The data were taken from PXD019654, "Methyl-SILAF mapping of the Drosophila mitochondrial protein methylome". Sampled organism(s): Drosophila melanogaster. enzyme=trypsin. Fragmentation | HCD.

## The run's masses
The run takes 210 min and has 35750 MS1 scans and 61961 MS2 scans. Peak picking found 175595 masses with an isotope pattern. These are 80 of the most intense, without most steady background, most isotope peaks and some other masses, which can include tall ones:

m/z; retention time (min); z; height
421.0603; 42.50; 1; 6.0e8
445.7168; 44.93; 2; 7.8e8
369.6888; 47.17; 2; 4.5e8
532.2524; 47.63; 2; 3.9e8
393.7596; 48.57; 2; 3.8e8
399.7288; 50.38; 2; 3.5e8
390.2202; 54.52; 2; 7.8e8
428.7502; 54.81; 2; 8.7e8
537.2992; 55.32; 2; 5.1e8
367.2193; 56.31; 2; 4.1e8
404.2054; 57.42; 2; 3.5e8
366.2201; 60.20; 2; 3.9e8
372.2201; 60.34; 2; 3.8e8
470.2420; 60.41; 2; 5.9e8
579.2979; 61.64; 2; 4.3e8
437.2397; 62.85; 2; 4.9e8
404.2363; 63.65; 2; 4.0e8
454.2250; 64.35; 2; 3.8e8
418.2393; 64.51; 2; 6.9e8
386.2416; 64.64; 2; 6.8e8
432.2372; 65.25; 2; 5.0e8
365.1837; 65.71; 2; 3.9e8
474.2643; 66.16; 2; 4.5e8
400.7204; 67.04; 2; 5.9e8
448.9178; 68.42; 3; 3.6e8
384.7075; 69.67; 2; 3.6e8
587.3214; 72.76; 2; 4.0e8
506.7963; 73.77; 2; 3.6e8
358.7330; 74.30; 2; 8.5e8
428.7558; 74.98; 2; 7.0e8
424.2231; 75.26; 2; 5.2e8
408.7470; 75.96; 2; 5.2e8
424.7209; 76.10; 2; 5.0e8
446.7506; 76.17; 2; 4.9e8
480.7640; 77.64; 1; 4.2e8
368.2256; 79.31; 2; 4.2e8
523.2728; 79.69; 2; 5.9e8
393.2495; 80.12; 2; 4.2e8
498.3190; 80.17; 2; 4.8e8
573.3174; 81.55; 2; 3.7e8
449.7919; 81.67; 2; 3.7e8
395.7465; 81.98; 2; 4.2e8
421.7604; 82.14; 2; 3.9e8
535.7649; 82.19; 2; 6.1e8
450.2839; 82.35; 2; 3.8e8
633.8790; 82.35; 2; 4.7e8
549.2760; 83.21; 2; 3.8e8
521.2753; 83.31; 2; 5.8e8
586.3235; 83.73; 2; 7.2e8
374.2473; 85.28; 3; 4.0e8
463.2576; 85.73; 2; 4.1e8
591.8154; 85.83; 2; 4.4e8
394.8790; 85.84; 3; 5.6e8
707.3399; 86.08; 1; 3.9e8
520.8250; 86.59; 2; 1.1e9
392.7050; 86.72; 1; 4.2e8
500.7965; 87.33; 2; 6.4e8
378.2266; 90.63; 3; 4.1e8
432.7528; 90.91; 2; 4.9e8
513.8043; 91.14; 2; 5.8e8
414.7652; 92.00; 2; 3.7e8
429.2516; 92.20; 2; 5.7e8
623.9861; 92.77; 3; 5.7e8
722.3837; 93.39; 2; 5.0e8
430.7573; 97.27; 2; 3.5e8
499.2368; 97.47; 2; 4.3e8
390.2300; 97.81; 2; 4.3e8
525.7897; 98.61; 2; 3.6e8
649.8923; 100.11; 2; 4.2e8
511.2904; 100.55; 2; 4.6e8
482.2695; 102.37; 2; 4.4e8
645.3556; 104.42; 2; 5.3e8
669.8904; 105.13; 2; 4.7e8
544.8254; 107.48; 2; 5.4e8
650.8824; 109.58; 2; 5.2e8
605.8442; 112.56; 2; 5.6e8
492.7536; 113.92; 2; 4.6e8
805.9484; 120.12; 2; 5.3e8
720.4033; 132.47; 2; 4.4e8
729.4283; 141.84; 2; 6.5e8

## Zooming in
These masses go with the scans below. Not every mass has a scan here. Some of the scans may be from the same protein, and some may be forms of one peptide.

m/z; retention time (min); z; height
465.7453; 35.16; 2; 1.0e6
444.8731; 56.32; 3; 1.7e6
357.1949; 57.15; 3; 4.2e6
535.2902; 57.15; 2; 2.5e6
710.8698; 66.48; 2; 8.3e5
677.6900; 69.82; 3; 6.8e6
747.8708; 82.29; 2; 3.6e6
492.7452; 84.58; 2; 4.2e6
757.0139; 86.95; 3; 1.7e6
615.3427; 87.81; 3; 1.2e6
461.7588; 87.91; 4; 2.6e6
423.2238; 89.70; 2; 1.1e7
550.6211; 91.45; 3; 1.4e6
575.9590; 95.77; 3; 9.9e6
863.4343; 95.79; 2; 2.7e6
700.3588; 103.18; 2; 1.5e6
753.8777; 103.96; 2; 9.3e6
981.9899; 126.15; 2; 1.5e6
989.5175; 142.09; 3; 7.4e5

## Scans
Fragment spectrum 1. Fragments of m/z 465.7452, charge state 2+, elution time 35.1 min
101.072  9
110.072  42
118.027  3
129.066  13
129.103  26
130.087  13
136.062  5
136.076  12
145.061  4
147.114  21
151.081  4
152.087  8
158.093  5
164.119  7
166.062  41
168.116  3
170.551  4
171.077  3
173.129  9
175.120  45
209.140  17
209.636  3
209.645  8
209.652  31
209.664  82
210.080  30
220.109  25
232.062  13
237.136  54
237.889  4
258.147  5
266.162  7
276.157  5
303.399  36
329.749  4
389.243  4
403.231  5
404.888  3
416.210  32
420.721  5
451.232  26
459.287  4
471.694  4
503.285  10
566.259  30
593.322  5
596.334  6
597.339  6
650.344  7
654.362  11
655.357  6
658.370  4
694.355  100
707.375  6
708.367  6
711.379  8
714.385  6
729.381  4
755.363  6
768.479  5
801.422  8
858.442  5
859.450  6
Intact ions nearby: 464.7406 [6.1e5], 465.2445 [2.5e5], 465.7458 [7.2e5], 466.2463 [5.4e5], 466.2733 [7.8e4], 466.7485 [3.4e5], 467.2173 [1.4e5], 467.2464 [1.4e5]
Ions assigned:
* 110.072 = immonium H
* 158.093 = y1-NH3
* 175.120 = y1
* 209.140 = a2
* 237.136 = b2
* 416.210 = y6²⁺
* 451.232 = y3
* 566.259 = y4
* 694.355 = y5
Possible peptides:
* VHKDFER 85%
* another sequence or form 15%

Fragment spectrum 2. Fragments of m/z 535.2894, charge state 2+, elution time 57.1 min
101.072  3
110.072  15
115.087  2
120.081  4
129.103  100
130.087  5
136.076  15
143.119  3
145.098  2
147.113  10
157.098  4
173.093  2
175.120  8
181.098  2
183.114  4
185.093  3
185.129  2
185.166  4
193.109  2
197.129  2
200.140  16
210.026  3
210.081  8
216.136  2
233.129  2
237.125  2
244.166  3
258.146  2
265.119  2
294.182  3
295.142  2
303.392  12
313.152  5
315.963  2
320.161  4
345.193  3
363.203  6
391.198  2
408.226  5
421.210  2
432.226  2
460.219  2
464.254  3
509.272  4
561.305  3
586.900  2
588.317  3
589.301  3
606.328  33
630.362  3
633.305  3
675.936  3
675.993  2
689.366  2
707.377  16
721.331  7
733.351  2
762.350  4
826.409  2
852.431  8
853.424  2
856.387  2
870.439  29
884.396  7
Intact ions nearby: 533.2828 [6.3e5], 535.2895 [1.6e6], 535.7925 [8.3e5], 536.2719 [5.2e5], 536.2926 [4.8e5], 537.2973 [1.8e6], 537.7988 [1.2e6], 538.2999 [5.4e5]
Ions assigned:
* 120.081 = immonium F
* 129.103 = y1-H2O
* 130.087 = y1-NH3
* 136.076 = immonium Y
* 147.113 = y1
* 183.114 = b2-NH3
* 200.140 = b2
* 237.125 = internal-YT-CO
* 265.119 = internal-YT
* 294.182 = y2
* 295.142 = internal-PTN-H2O
* 313.152 = internal-PTN
* 345.193 = b3-H2O
* 363.203 = b3
* 391.198 = y3-NH3
* 408.226 = y3
* 460.219 = internal-PTNF
* 464.254 = b4
* 509.272 = y4
* 561.305 = b5
* 588.317 = y5-H2O
* 589.301 = y5-NH3
* 606.328 = y5
* 689.366 = y6-H2O
* 707.377 = y6
* 852.431 = y7-H2O
* 870.439 = y7
Possible peptides:
* AKYTPTNFK 99%

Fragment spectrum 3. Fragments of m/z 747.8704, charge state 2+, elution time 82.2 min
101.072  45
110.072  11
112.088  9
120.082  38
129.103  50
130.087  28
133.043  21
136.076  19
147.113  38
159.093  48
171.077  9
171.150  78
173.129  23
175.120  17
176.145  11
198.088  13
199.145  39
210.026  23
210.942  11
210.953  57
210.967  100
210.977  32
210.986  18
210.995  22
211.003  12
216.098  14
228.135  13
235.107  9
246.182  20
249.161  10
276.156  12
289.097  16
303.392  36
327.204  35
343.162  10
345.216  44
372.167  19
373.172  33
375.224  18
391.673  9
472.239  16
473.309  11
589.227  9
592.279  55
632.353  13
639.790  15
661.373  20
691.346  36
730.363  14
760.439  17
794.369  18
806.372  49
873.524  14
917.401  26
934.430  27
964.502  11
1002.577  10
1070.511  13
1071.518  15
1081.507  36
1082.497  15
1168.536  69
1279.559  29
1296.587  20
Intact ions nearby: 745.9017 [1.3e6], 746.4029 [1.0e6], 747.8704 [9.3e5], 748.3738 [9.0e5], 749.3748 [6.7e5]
Ions assigned:
* 101.072 = immonium Q
* 120.082 = immonium F
* 129.103 = y1-H2O
* 130.087 = y1-NH3
* 133.043 = immonium C(cam)
* 147.113 = y1
* 171.150 = a2
* 198.088 = internal-QS-H2O
* 199.145 = b2
* 216.098 = internal-QS
* 228.135 = internal-VQ
* 235.107 = internal-SF
* 246.182 = y2
* 327.204 = b3
* 343.162 = internal-QDV
* 375.224 = y3
* 592.279 = y5
* 639.790 = y11-H2O²⁺
* 691.346 = y6
* 806.372 = y7
* 917.401 = y8-NH3
* 934.430 = y8
* 1081.507 = y9
* 1168.536 = y10
* 1279.559 = y11-NH3
* 1296.587 = y11
Possible peptides:
* VVQSFQDVGC(cam)EVK 99%

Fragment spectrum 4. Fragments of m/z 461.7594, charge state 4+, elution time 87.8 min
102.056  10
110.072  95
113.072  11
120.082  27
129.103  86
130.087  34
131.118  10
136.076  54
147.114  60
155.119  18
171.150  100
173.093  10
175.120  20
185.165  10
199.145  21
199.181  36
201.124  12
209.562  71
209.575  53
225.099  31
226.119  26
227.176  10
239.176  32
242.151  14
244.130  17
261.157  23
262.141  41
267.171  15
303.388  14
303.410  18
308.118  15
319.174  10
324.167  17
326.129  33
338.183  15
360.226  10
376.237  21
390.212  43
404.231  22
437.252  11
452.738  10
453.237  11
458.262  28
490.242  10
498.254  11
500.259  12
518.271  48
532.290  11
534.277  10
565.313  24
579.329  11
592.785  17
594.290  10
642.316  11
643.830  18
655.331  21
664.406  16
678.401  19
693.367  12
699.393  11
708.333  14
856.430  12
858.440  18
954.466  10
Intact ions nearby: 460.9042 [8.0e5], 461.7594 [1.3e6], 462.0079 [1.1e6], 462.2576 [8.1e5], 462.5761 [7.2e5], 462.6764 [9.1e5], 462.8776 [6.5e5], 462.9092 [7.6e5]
Ions assigned:
* 110.072 = immonium H
* 129.103 = y1-H2O
* 130.087 = y1-NH3
* 147.114 = y1
* 244.130 = y2-NH3
* 261.157 = y2
* 324.167 = b3
* 338.183 = internal-SHL
* 360.226 = y3
* 437.252 = b4
* 534.277 = y9²⁺
* 565.313 = b5
* 678.401 = b6
* 693.367 = b12²⁺
* 954.466 = y8
Possible peptides:
* VSHLQLVLDHQDVVNK 99%

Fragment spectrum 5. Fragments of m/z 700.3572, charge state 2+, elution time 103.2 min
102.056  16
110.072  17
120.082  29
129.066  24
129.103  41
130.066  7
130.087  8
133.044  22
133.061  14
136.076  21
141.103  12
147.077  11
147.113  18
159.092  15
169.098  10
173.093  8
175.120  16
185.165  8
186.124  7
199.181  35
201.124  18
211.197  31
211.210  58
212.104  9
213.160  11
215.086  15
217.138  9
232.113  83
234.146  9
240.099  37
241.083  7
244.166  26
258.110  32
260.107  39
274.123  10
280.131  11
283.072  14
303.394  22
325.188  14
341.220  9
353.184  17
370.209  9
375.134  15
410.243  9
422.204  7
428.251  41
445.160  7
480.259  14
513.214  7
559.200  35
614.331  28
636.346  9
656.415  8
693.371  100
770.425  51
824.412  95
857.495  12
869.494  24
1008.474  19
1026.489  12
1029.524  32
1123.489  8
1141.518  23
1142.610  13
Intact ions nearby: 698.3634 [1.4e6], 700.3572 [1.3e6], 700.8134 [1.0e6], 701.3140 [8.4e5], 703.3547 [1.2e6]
Ions assigned:
* 102.056 = a1
* 129.103 = y1-H2O
* 130.087 = y1-NH3
* 133.044 = immonium C(cam)
* 147.113 = y1
* 159.092 = immonium W
* 240.099 = b2-H2O
* 241.083 = b2-NH3
* 244.166 = y2
* 258.110 = b2
* 353.184 = b3-H2O
* 410.243 = y4-H2O
* 428.251 = y4
* 513.214 = b4-H2O
* 614.331 = y5
* 770.425 = y7
* 869.494 = y8
* 1029.524 = y9
* 1142.610 = y10
Possible peptides:
* EQIC(cam)VGVWPSPK 99%
Probably mixed in: C(cam)VDWM(ox)GGVGFTR/2 at m/z 700.81, with y1 175.120, b2 260.107, b3 375.134, y4 480.259, y6 636.346, y7 693.371, y9 1026.489, y10 1141.518

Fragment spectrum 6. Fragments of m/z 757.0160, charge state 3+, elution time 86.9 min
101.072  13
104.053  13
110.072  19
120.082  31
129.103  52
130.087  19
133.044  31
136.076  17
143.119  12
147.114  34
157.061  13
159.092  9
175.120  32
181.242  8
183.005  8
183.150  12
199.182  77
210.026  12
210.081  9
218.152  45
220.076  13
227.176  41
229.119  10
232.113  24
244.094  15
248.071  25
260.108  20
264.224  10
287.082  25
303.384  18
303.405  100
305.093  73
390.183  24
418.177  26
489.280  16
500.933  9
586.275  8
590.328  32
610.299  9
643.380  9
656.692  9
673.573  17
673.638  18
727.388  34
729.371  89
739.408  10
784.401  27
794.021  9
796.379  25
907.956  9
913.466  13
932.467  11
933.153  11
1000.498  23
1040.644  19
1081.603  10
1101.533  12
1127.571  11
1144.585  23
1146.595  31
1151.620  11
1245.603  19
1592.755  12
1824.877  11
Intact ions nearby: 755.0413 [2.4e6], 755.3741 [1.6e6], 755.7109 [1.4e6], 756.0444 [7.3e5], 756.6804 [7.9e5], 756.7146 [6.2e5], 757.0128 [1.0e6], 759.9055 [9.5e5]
Ions assigned:
* 110.072 = immonium H
* 133.044 = a1
* 159.092 = immonium W
* 175.120 = y1
* 220.076 = a2
* 248.071 = b2
* 287.082 = b3-H2O
* 305.093 = b3
* 390.183 = a4
* 418.177 = b4
* 489.280 = y4
* 586.275 = y10-NH3²⁺
* 590.328 = y5
* 727.388 = y6
* 796.379 = y15²⁺
* 913.466 = y7
* 1000.498 = y8
* 1245.603 = y11
Possible peptides:
* C(cam)SGLC(cam)VSTGTGSTSWHTSINR selected as M+1 99%

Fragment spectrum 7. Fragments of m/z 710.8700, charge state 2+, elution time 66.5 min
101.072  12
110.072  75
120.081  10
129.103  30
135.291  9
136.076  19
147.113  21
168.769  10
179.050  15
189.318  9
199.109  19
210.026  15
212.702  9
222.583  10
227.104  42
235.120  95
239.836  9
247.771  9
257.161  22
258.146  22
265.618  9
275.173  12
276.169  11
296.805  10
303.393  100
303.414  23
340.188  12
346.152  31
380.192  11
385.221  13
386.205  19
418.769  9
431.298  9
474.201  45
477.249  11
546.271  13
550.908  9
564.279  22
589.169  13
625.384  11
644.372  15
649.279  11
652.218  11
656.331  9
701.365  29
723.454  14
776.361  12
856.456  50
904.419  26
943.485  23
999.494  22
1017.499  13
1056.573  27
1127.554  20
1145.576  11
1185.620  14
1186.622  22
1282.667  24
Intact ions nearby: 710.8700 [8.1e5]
Ions assigned:
* 101.072 = immonium Q
* 110.072 = immonium H
* 129.103 = y1-H2O
* 147.113 = y1
* 199.109 = internal-PE-CO
* 227.104 = internal-PE
* 235.120 = b2
* 257.161 = y2-H2O
* 258.146 = y2-NH3
* 275.173 = y2
* 340.188 = internal-PEL
* 346.152 = b3-H2O
* 385.221 = y3-H2O
* 386.205 = y3-NH3
* 477.249 = b4
* 546.271 = b5-H2O
* 564.279 = b5
* 644.372 = y5
* 701.365 = prec-H2O²⁺
* 776.361 = b7
* 856.456 = y7
* 904.419 = b8
* 943.485 = y8
* 999.494 = b9-H2O
* 1017.499 = b9
* 1056.573 = y9
* 1127.554 = b10-H2O
* 1185.620 = y10
* 1186.622 = y10 13C
* 1282.667 = y11
Possible peptides:
* HPELSPDQLQQK selected as M+1 99%

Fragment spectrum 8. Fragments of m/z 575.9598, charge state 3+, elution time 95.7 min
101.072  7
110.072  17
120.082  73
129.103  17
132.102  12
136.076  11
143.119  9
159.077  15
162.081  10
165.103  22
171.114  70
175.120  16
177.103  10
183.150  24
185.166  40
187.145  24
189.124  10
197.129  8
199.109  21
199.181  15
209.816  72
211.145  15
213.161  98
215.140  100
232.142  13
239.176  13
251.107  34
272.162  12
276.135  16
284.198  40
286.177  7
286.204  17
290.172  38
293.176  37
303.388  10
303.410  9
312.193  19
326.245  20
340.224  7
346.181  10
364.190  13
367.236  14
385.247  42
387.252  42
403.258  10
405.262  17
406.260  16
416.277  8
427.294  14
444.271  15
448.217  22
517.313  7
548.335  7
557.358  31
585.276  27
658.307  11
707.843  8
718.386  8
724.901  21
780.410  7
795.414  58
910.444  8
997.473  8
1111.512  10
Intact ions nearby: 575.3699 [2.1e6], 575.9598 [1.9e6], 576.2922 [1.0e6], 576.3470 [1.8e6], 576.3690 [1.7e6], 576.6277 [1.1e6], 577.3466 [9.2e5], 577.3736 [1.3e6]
Ions assigned:
* 110.072 = immonium H
* 120.082 = immonium F
* 171.114 = a2
* 175.120 = y1
* 199.109 = b2
* 232.142 = y2
* 284.198 = a3
* 312.193 = b3
* 367.236 = internal-PIVG
* 448.217 = y4
* 585.276 = y5
* 658.307 = y12²⁺
* 707.843 = y13²⁺
* 795.414 = y7
* 910.444 = y8
* 997.473 = y9
* 1111.512 = y10
Possible peptides:
* TPIVGFNSDPLHSEGR 99%

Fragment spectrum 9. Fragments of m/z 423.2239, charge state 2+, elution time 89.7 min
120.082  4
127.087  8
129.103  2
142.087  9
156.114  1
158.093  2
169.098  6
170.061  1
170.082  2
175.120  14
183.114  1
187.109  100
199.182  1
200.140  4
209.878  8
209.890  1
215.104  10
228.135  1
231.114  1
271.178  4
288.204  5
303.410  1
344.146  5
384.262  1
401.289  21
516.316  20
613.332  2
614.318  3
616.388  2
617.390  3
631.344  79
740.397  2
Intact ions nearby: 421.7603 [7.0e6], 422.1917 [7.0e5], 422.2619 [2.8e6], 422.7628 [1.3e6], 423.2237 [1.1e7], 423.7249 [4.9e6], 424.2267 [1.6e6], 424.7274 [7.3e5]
Ions assigned:
* 158.093 = y1-NH3
* 175.120 = y1
* 187.109 = a2
* 215.104 = b2
* 271.178 = y2-NH3
* 288.204 = y2
* 344.146 = internal-DDL
* 384.262 = y3-NH3
* 401.289 = y3
* 516.316 = y4
* 613.332 = y5-H2O
* 614.318 = y5-NH3
* 631.344 = y5
Possible peptides:
* DVDDLLR 99%

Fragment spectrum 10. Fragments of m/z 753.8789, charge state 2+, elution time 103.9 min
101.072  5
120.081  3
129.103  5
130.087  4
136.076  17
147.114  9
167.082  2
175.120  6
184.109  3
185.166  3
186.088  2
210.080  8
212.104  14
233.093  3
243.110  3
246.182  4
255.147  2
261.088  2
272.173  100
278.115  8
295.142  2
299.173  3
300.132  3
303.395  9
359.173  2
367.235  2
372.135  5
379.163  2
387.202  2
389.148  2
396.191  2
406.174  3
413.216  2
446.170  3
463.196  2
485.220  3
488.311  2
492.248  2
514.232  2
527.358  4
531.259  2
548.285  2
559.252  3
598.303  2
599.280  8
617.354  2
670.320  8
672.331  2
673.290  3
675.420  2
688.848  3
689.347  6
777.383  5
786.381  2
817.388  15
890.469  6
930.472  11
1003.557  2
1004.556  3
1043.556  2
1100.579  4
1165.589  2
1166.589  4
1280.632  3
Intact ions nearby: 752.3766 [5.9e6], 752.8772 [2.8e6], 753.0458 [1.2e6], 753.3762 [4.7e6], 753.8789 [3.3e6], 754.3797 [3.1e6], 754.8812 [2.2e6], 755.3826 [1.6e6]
Ions assigned:
* 101.072 = immonium Q
* 120.081 = immonium F
* 136.076 = immonium Y
* 175.120 = y1
* 186.088 = internal-QG
* 243.110 = internal-NQ
* 255.147 = y2-NH3
* 261.088 = b2-NH3
* 272.173 = y2
* 278.115 = b2
* 299.173 = internal-QGL
* 300.132 = internal-NQG
* 387.202 = y3
* 389.148 = b3-NH3
* 406.174 = b3
* 413.216 = internal-NQGL
* 446.170 = b4-NH3
* 463.196 = b4
* 559.252 = b5-NH3
* 599.280 = y5
* 670.320 = y6
* 817.388 = y7
* 930.472 = y8
* 1043.556 = y9
* 1100.579 = y10
Possible peptides:
* YNQGLLFAPDDPR selected as M+1 99%

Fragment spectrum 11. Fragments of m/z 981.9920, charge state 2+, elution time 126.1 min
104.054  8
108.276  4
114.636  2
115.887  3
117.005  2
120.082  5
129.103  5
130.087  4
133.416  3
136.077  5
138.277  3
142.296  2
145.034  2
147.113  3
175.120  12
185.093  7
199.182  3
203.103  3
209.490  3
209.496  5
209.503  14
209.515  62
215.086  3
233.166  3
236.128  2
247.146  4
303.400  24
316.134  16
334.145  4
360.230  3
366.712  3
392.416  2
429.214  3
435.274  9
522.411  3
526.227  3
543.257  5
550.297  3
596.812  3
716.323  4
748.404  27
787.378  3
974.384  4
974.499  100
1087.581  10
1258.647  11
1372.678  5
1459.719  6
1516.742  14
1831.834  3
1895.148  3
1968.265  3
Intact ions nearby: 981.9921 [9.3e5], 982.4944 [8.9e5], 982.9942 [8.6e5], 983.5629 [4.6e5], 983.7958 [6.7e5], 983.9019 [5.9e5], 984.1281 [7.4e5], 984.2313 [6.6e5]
Ions assigned:
* 104.054 = immonium M
* 120.082 = immonium F
* 175.120 = y1
* 185.093 = b2-H2O
* 203.103 = b2
* 316.134 = b3-H2O
* 334.145 = b3
* 429.214 = b4-H2O
* 435.274 = y3
* 550.297 = y4
* 748.404 = y6
* 974.499 = y8
* 1087.581 = y9
* 1258.647 = y11
* 1372.678 = y12
* 1459.719 = y13
* 1516.742 = y14
Possible peptides:
* TTMLGSNGNIPEPTDLFR 99%

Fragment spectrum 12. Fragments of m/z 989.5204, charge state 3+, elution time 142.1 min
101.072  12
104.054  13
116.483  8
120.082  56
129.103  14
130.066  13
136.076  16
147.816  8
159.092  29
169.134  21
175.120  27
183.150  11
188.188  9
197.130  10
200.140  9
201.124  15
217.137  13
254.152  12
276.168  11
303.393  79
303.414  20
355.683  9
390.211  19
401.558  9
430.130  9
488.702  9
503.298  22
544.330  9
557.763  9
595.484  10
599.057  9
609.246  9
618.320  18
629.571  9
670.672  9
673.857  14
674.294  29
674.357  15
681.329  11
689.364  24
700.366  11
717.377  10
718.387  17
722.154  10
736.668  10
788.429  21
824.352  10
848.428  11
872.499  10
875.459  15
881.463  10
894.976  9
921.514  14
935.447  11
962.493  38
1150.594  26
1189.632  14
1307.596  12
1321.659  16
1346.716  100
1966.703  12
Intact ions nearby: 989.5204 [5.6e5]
Ions assigned:
* 104.054 = immonium M
* 120.082 = immonium F
* 159.092 = immonium W
* 175.120 = y1
* 254.152 = internal-PVG
* 390.211 = y4
* 503.298 = y5
* 618.320 = b6
* 673.857 = y14²⁺
* 674.357 = y14²⁺ 13C
* 717.377 = b7
* 718.387 = b7 13C
* 848.428 = b8
* 921.514 = y9
* 935.447 = b9
* 1150.594 = y12
* 1307.596 = b12
* 1346.716 = y14
Possible peptides:
* SSLSKDVMSWADVIVPVGGDGTFLLSAGR selected as M+2 90%

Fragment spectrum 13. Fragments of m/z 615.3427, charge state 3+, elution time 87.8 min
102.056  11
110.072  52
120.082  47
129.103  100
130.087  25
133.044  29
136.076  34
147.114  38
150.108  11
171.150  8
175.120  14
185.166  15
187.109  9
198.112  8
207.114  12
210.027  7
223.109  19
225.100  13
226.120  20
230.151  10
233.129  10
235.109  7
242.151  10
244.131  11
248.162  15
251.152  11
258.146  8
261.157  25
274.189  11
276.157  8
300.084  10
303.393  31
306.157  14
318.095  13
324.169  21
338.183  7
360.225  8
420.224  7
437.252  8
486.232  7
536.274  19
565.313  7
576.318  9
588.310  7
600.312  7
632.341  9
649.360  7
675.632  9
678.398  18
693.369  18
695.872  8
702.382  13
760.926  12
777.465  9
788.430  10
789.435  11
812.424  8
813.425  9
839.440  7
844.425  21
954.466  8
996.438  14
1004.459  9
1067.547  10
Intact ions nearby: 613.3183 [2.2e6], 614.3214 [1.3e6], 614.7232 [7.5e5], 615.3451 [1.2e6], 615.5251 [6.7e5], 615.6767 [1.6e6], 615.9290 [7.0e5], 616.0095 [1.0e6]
The same neutral mass as scan 4, in a different charge state and at about the same time. Shared peaks include that scan's b4, b5, b6, b12²⁺, y1, y2, y3 and y8.
Ions assigned:
* 110.072 = immonium H
* 129.103 = y1-H2O
* 130.087 = y1-NH3
* 147.114 = y1
* 187.109 = b2
* 230.151 = y4²⁺
* 244.131 = y2-NH3
* 261.157 = y2
* 306.157 = b3-H2O
* 324.169 = b3
* 338.183 = internal-SHL
* 360.225 = y3
* 420.224 = y7²⁺
* 437.252 = b4
* 565.313 = b5
* 678.398 = b6
* 693.369 = b12²⁺
* 695.872 = y12-NH3²⁺
* 702.382 = y6
* 760.926 = y13²⁺
* 777.465 = b7
* 839.440 = y7
* 954.466 = y8
* 1067.547 = y9
Possible peptides:
* VSHLQLVLDHQDVVNK 99%

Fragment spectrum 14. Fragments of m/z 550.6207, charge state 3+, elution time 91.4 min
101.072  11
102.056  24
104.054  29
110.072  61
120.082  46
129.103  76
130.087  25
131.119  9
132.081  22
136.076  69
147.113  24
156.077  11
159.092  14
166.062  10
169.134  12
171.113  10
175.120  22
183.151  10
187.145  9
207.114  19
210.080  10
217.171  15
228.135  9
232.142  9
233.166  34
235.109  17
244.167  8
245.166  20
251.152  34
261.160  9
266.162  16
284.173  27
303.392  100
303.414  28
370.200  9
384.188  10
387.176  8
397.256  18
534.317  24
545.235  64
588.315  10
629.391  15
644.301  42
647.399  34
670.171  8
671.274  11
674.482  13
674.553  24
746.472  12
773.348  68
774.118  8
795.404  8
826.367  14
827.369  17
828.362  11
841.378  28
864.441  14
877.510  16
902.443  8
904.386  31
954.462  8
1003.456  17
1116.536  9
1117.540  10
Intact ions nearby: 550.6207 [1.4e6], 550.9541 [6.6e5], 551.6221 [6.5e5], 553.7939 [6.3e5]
Ions assigned:
* 102.056 = immonium E
* 104.054 = immonium M
* 110.072 = immonium H
* 129.103 = y1-H2O
* 130.087 = y1-NH3
* 147.113 = y1
* 156.077 = b3-H2O²⁺
* 266.162 = y2-H2O
* 284.173 = y2
* 387.176 = b7²⁺
* 397.256 = y3
* 534.317 = y4
* 545.235 = b5
* 644.301 = b6
* 647.399 = y5
* 746.472 = y6
* 773.348 = b7
* 877.510 = y7
* 904.386 = b8
* 1003.456 = b9
* 1116.536 = b10
* 1117.540 = b10 13C
Possible peptides:
* DRGTDVEMVLHLHK 99%

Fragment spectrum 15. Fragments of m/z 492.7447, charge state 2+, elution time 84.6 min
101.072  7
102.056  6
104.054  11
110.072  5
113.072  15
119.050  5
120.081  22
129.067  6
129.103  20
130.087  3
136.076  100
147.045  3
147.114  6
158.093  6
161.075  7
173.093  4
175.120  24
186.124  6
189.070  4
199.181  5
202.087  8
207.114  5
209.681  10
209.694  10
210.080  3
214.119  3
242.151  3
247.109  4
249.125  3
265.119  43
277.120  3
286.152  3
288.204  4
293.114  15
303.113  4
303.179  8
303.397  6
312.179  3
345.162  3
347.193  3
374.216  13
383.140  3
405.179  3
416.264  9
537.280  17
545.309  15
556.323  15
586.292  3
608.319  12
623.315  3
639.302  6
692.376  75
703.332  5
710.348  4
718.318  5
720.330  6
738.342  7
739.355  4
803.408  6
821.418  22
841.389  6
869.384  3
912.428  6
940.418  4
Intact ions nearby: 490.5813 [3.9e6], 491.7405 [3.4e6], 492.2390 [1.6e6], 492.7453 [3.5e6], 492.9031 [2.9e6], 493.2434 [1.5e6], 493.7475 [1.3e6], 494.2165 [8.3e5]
Ions assigned:
* 101.072 = immonium Q
* 102.056 = immonium E
* 120.081 = immonium F
* 136.076 = immonium Y
* 158.093 = y1-NH3
* 175.120 = y1
* 242.151 = internal-QL
* 249.125 = internal-EF-CO
* 265.119 = a2
* 277.120 = internal-EF
* 288.204 = y2
* 293.114 = b2
* 405.179 = internal-FEQ
* 416.264 = y3
* 545.309 = y4
* 692.376 = y5
* 803.408 = y6-H2O
* 821.418 = y6
Possible peptides:
* YEFEQLR 99%

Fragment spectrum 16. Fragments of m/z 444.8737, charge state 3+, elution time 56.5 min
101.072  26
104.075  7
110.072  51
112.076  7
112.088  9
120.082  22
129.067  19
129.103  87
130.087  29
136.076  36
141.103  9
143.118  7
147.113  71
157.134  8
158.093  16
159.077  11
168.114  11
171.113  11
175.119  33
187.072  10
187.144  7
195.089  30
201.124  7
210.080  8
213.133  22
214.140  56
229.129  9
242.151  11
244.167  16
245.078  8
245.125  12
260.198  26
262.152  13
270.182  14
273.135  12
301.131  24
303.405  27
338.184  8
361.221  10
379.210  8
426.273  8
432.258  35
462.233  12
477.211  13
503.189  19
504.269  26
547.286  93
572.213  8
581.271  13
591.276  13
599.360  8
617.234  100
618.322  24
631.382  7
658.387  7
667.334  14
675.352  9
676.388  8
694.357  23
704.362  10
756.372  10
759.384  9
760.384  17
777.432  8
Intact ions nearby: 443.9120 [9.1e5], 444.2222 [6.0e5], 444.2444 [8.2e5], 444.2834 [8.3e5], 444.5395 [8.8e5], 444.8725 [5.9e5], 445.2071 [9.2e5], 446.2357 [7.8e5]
Ions assigned:
* 110.072 = immonium H
* 112.088 = immonium R-NH3
* 136.076 = immonium Y
* 158.093 = y1-NH3
* 175.119 = y1
* 245.125 = y2-NH3
* 262.152 = y2
* 273.135 = a2
* 301.131 = b2
* 361.221 = y3
* 432.258 = y4
* 503.189 = b4
* 547.286 = y5
* 617.234 = b5
* 618.322 = y6
Possible peptides:
* HYSDNPADAVSR selected as M+1 99%

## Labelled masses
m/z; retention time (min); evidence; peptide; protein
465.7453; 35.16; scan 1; VHKDFER; Nadk2
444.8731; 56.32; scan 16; HYSDNPADAVSR selected as M+1; Nadk2
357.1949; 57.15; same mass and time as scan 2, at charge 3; AKYTPTNFK; Nadk2
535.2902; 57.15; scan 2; AKYTPTNFK; Nadk2
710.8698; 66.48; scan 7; HPELSPDQLQQK selected as M+1; Nadk2
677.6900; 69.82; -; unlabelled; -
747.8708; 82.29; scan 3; VVQSFQDVGC(cam)EVK; Nadk2
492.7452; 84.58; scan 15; YEFEQLR; Nadk2
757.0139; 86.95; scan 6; C(cam)SGLC(cam)VSTGTGSTSWHTSINR selected as M+1; Nadk2
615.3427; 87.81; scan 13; VSHLQLVLDHQDVVNK; Nadk2
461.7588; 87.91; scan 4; VSHLQLVLDHQDVVNK; Nadk2
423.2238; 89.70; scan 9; DVDDLLR; Nadk2
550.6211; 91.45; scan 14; DRGTDVEMVLHLHK; Nadk2
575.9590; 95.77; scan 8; TPIVGFNSDPLHSEGR; Nadk2
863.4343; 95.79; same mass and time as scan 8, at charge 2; TPIVGFNSDPLHSEGR; Nadk2
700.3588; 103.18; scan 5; EQIC(cam)VGVWPSPK; Nadk2
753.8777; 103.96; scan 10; YNQGLLFAPDDPR selected as M+1; Nadk2
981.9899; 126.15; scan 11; TTMLGSNGNIPEPTDLFR; Nadk2
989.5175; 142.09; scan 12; SSLSKDVMSWADVIVPVGGDGTFLLSAGR selected as M+2; Nadk2

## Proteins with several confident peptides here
- Scans 1, 2, 3, 4, 5, 6, 7, 8, 9, 10, 11, 12, 13, 14, 15 and 16: 15 peptides of NAD kinase 2, mitochondrial (Nadk2, A0A0B4KEG0). These scans cover residues 16-24, 37-55, 58-78, 80-92, 101-129, 141-156, 162-173, 189-206, 256-271, 274-294, 299-305, 329-341 and 348-359 of its 413 residues.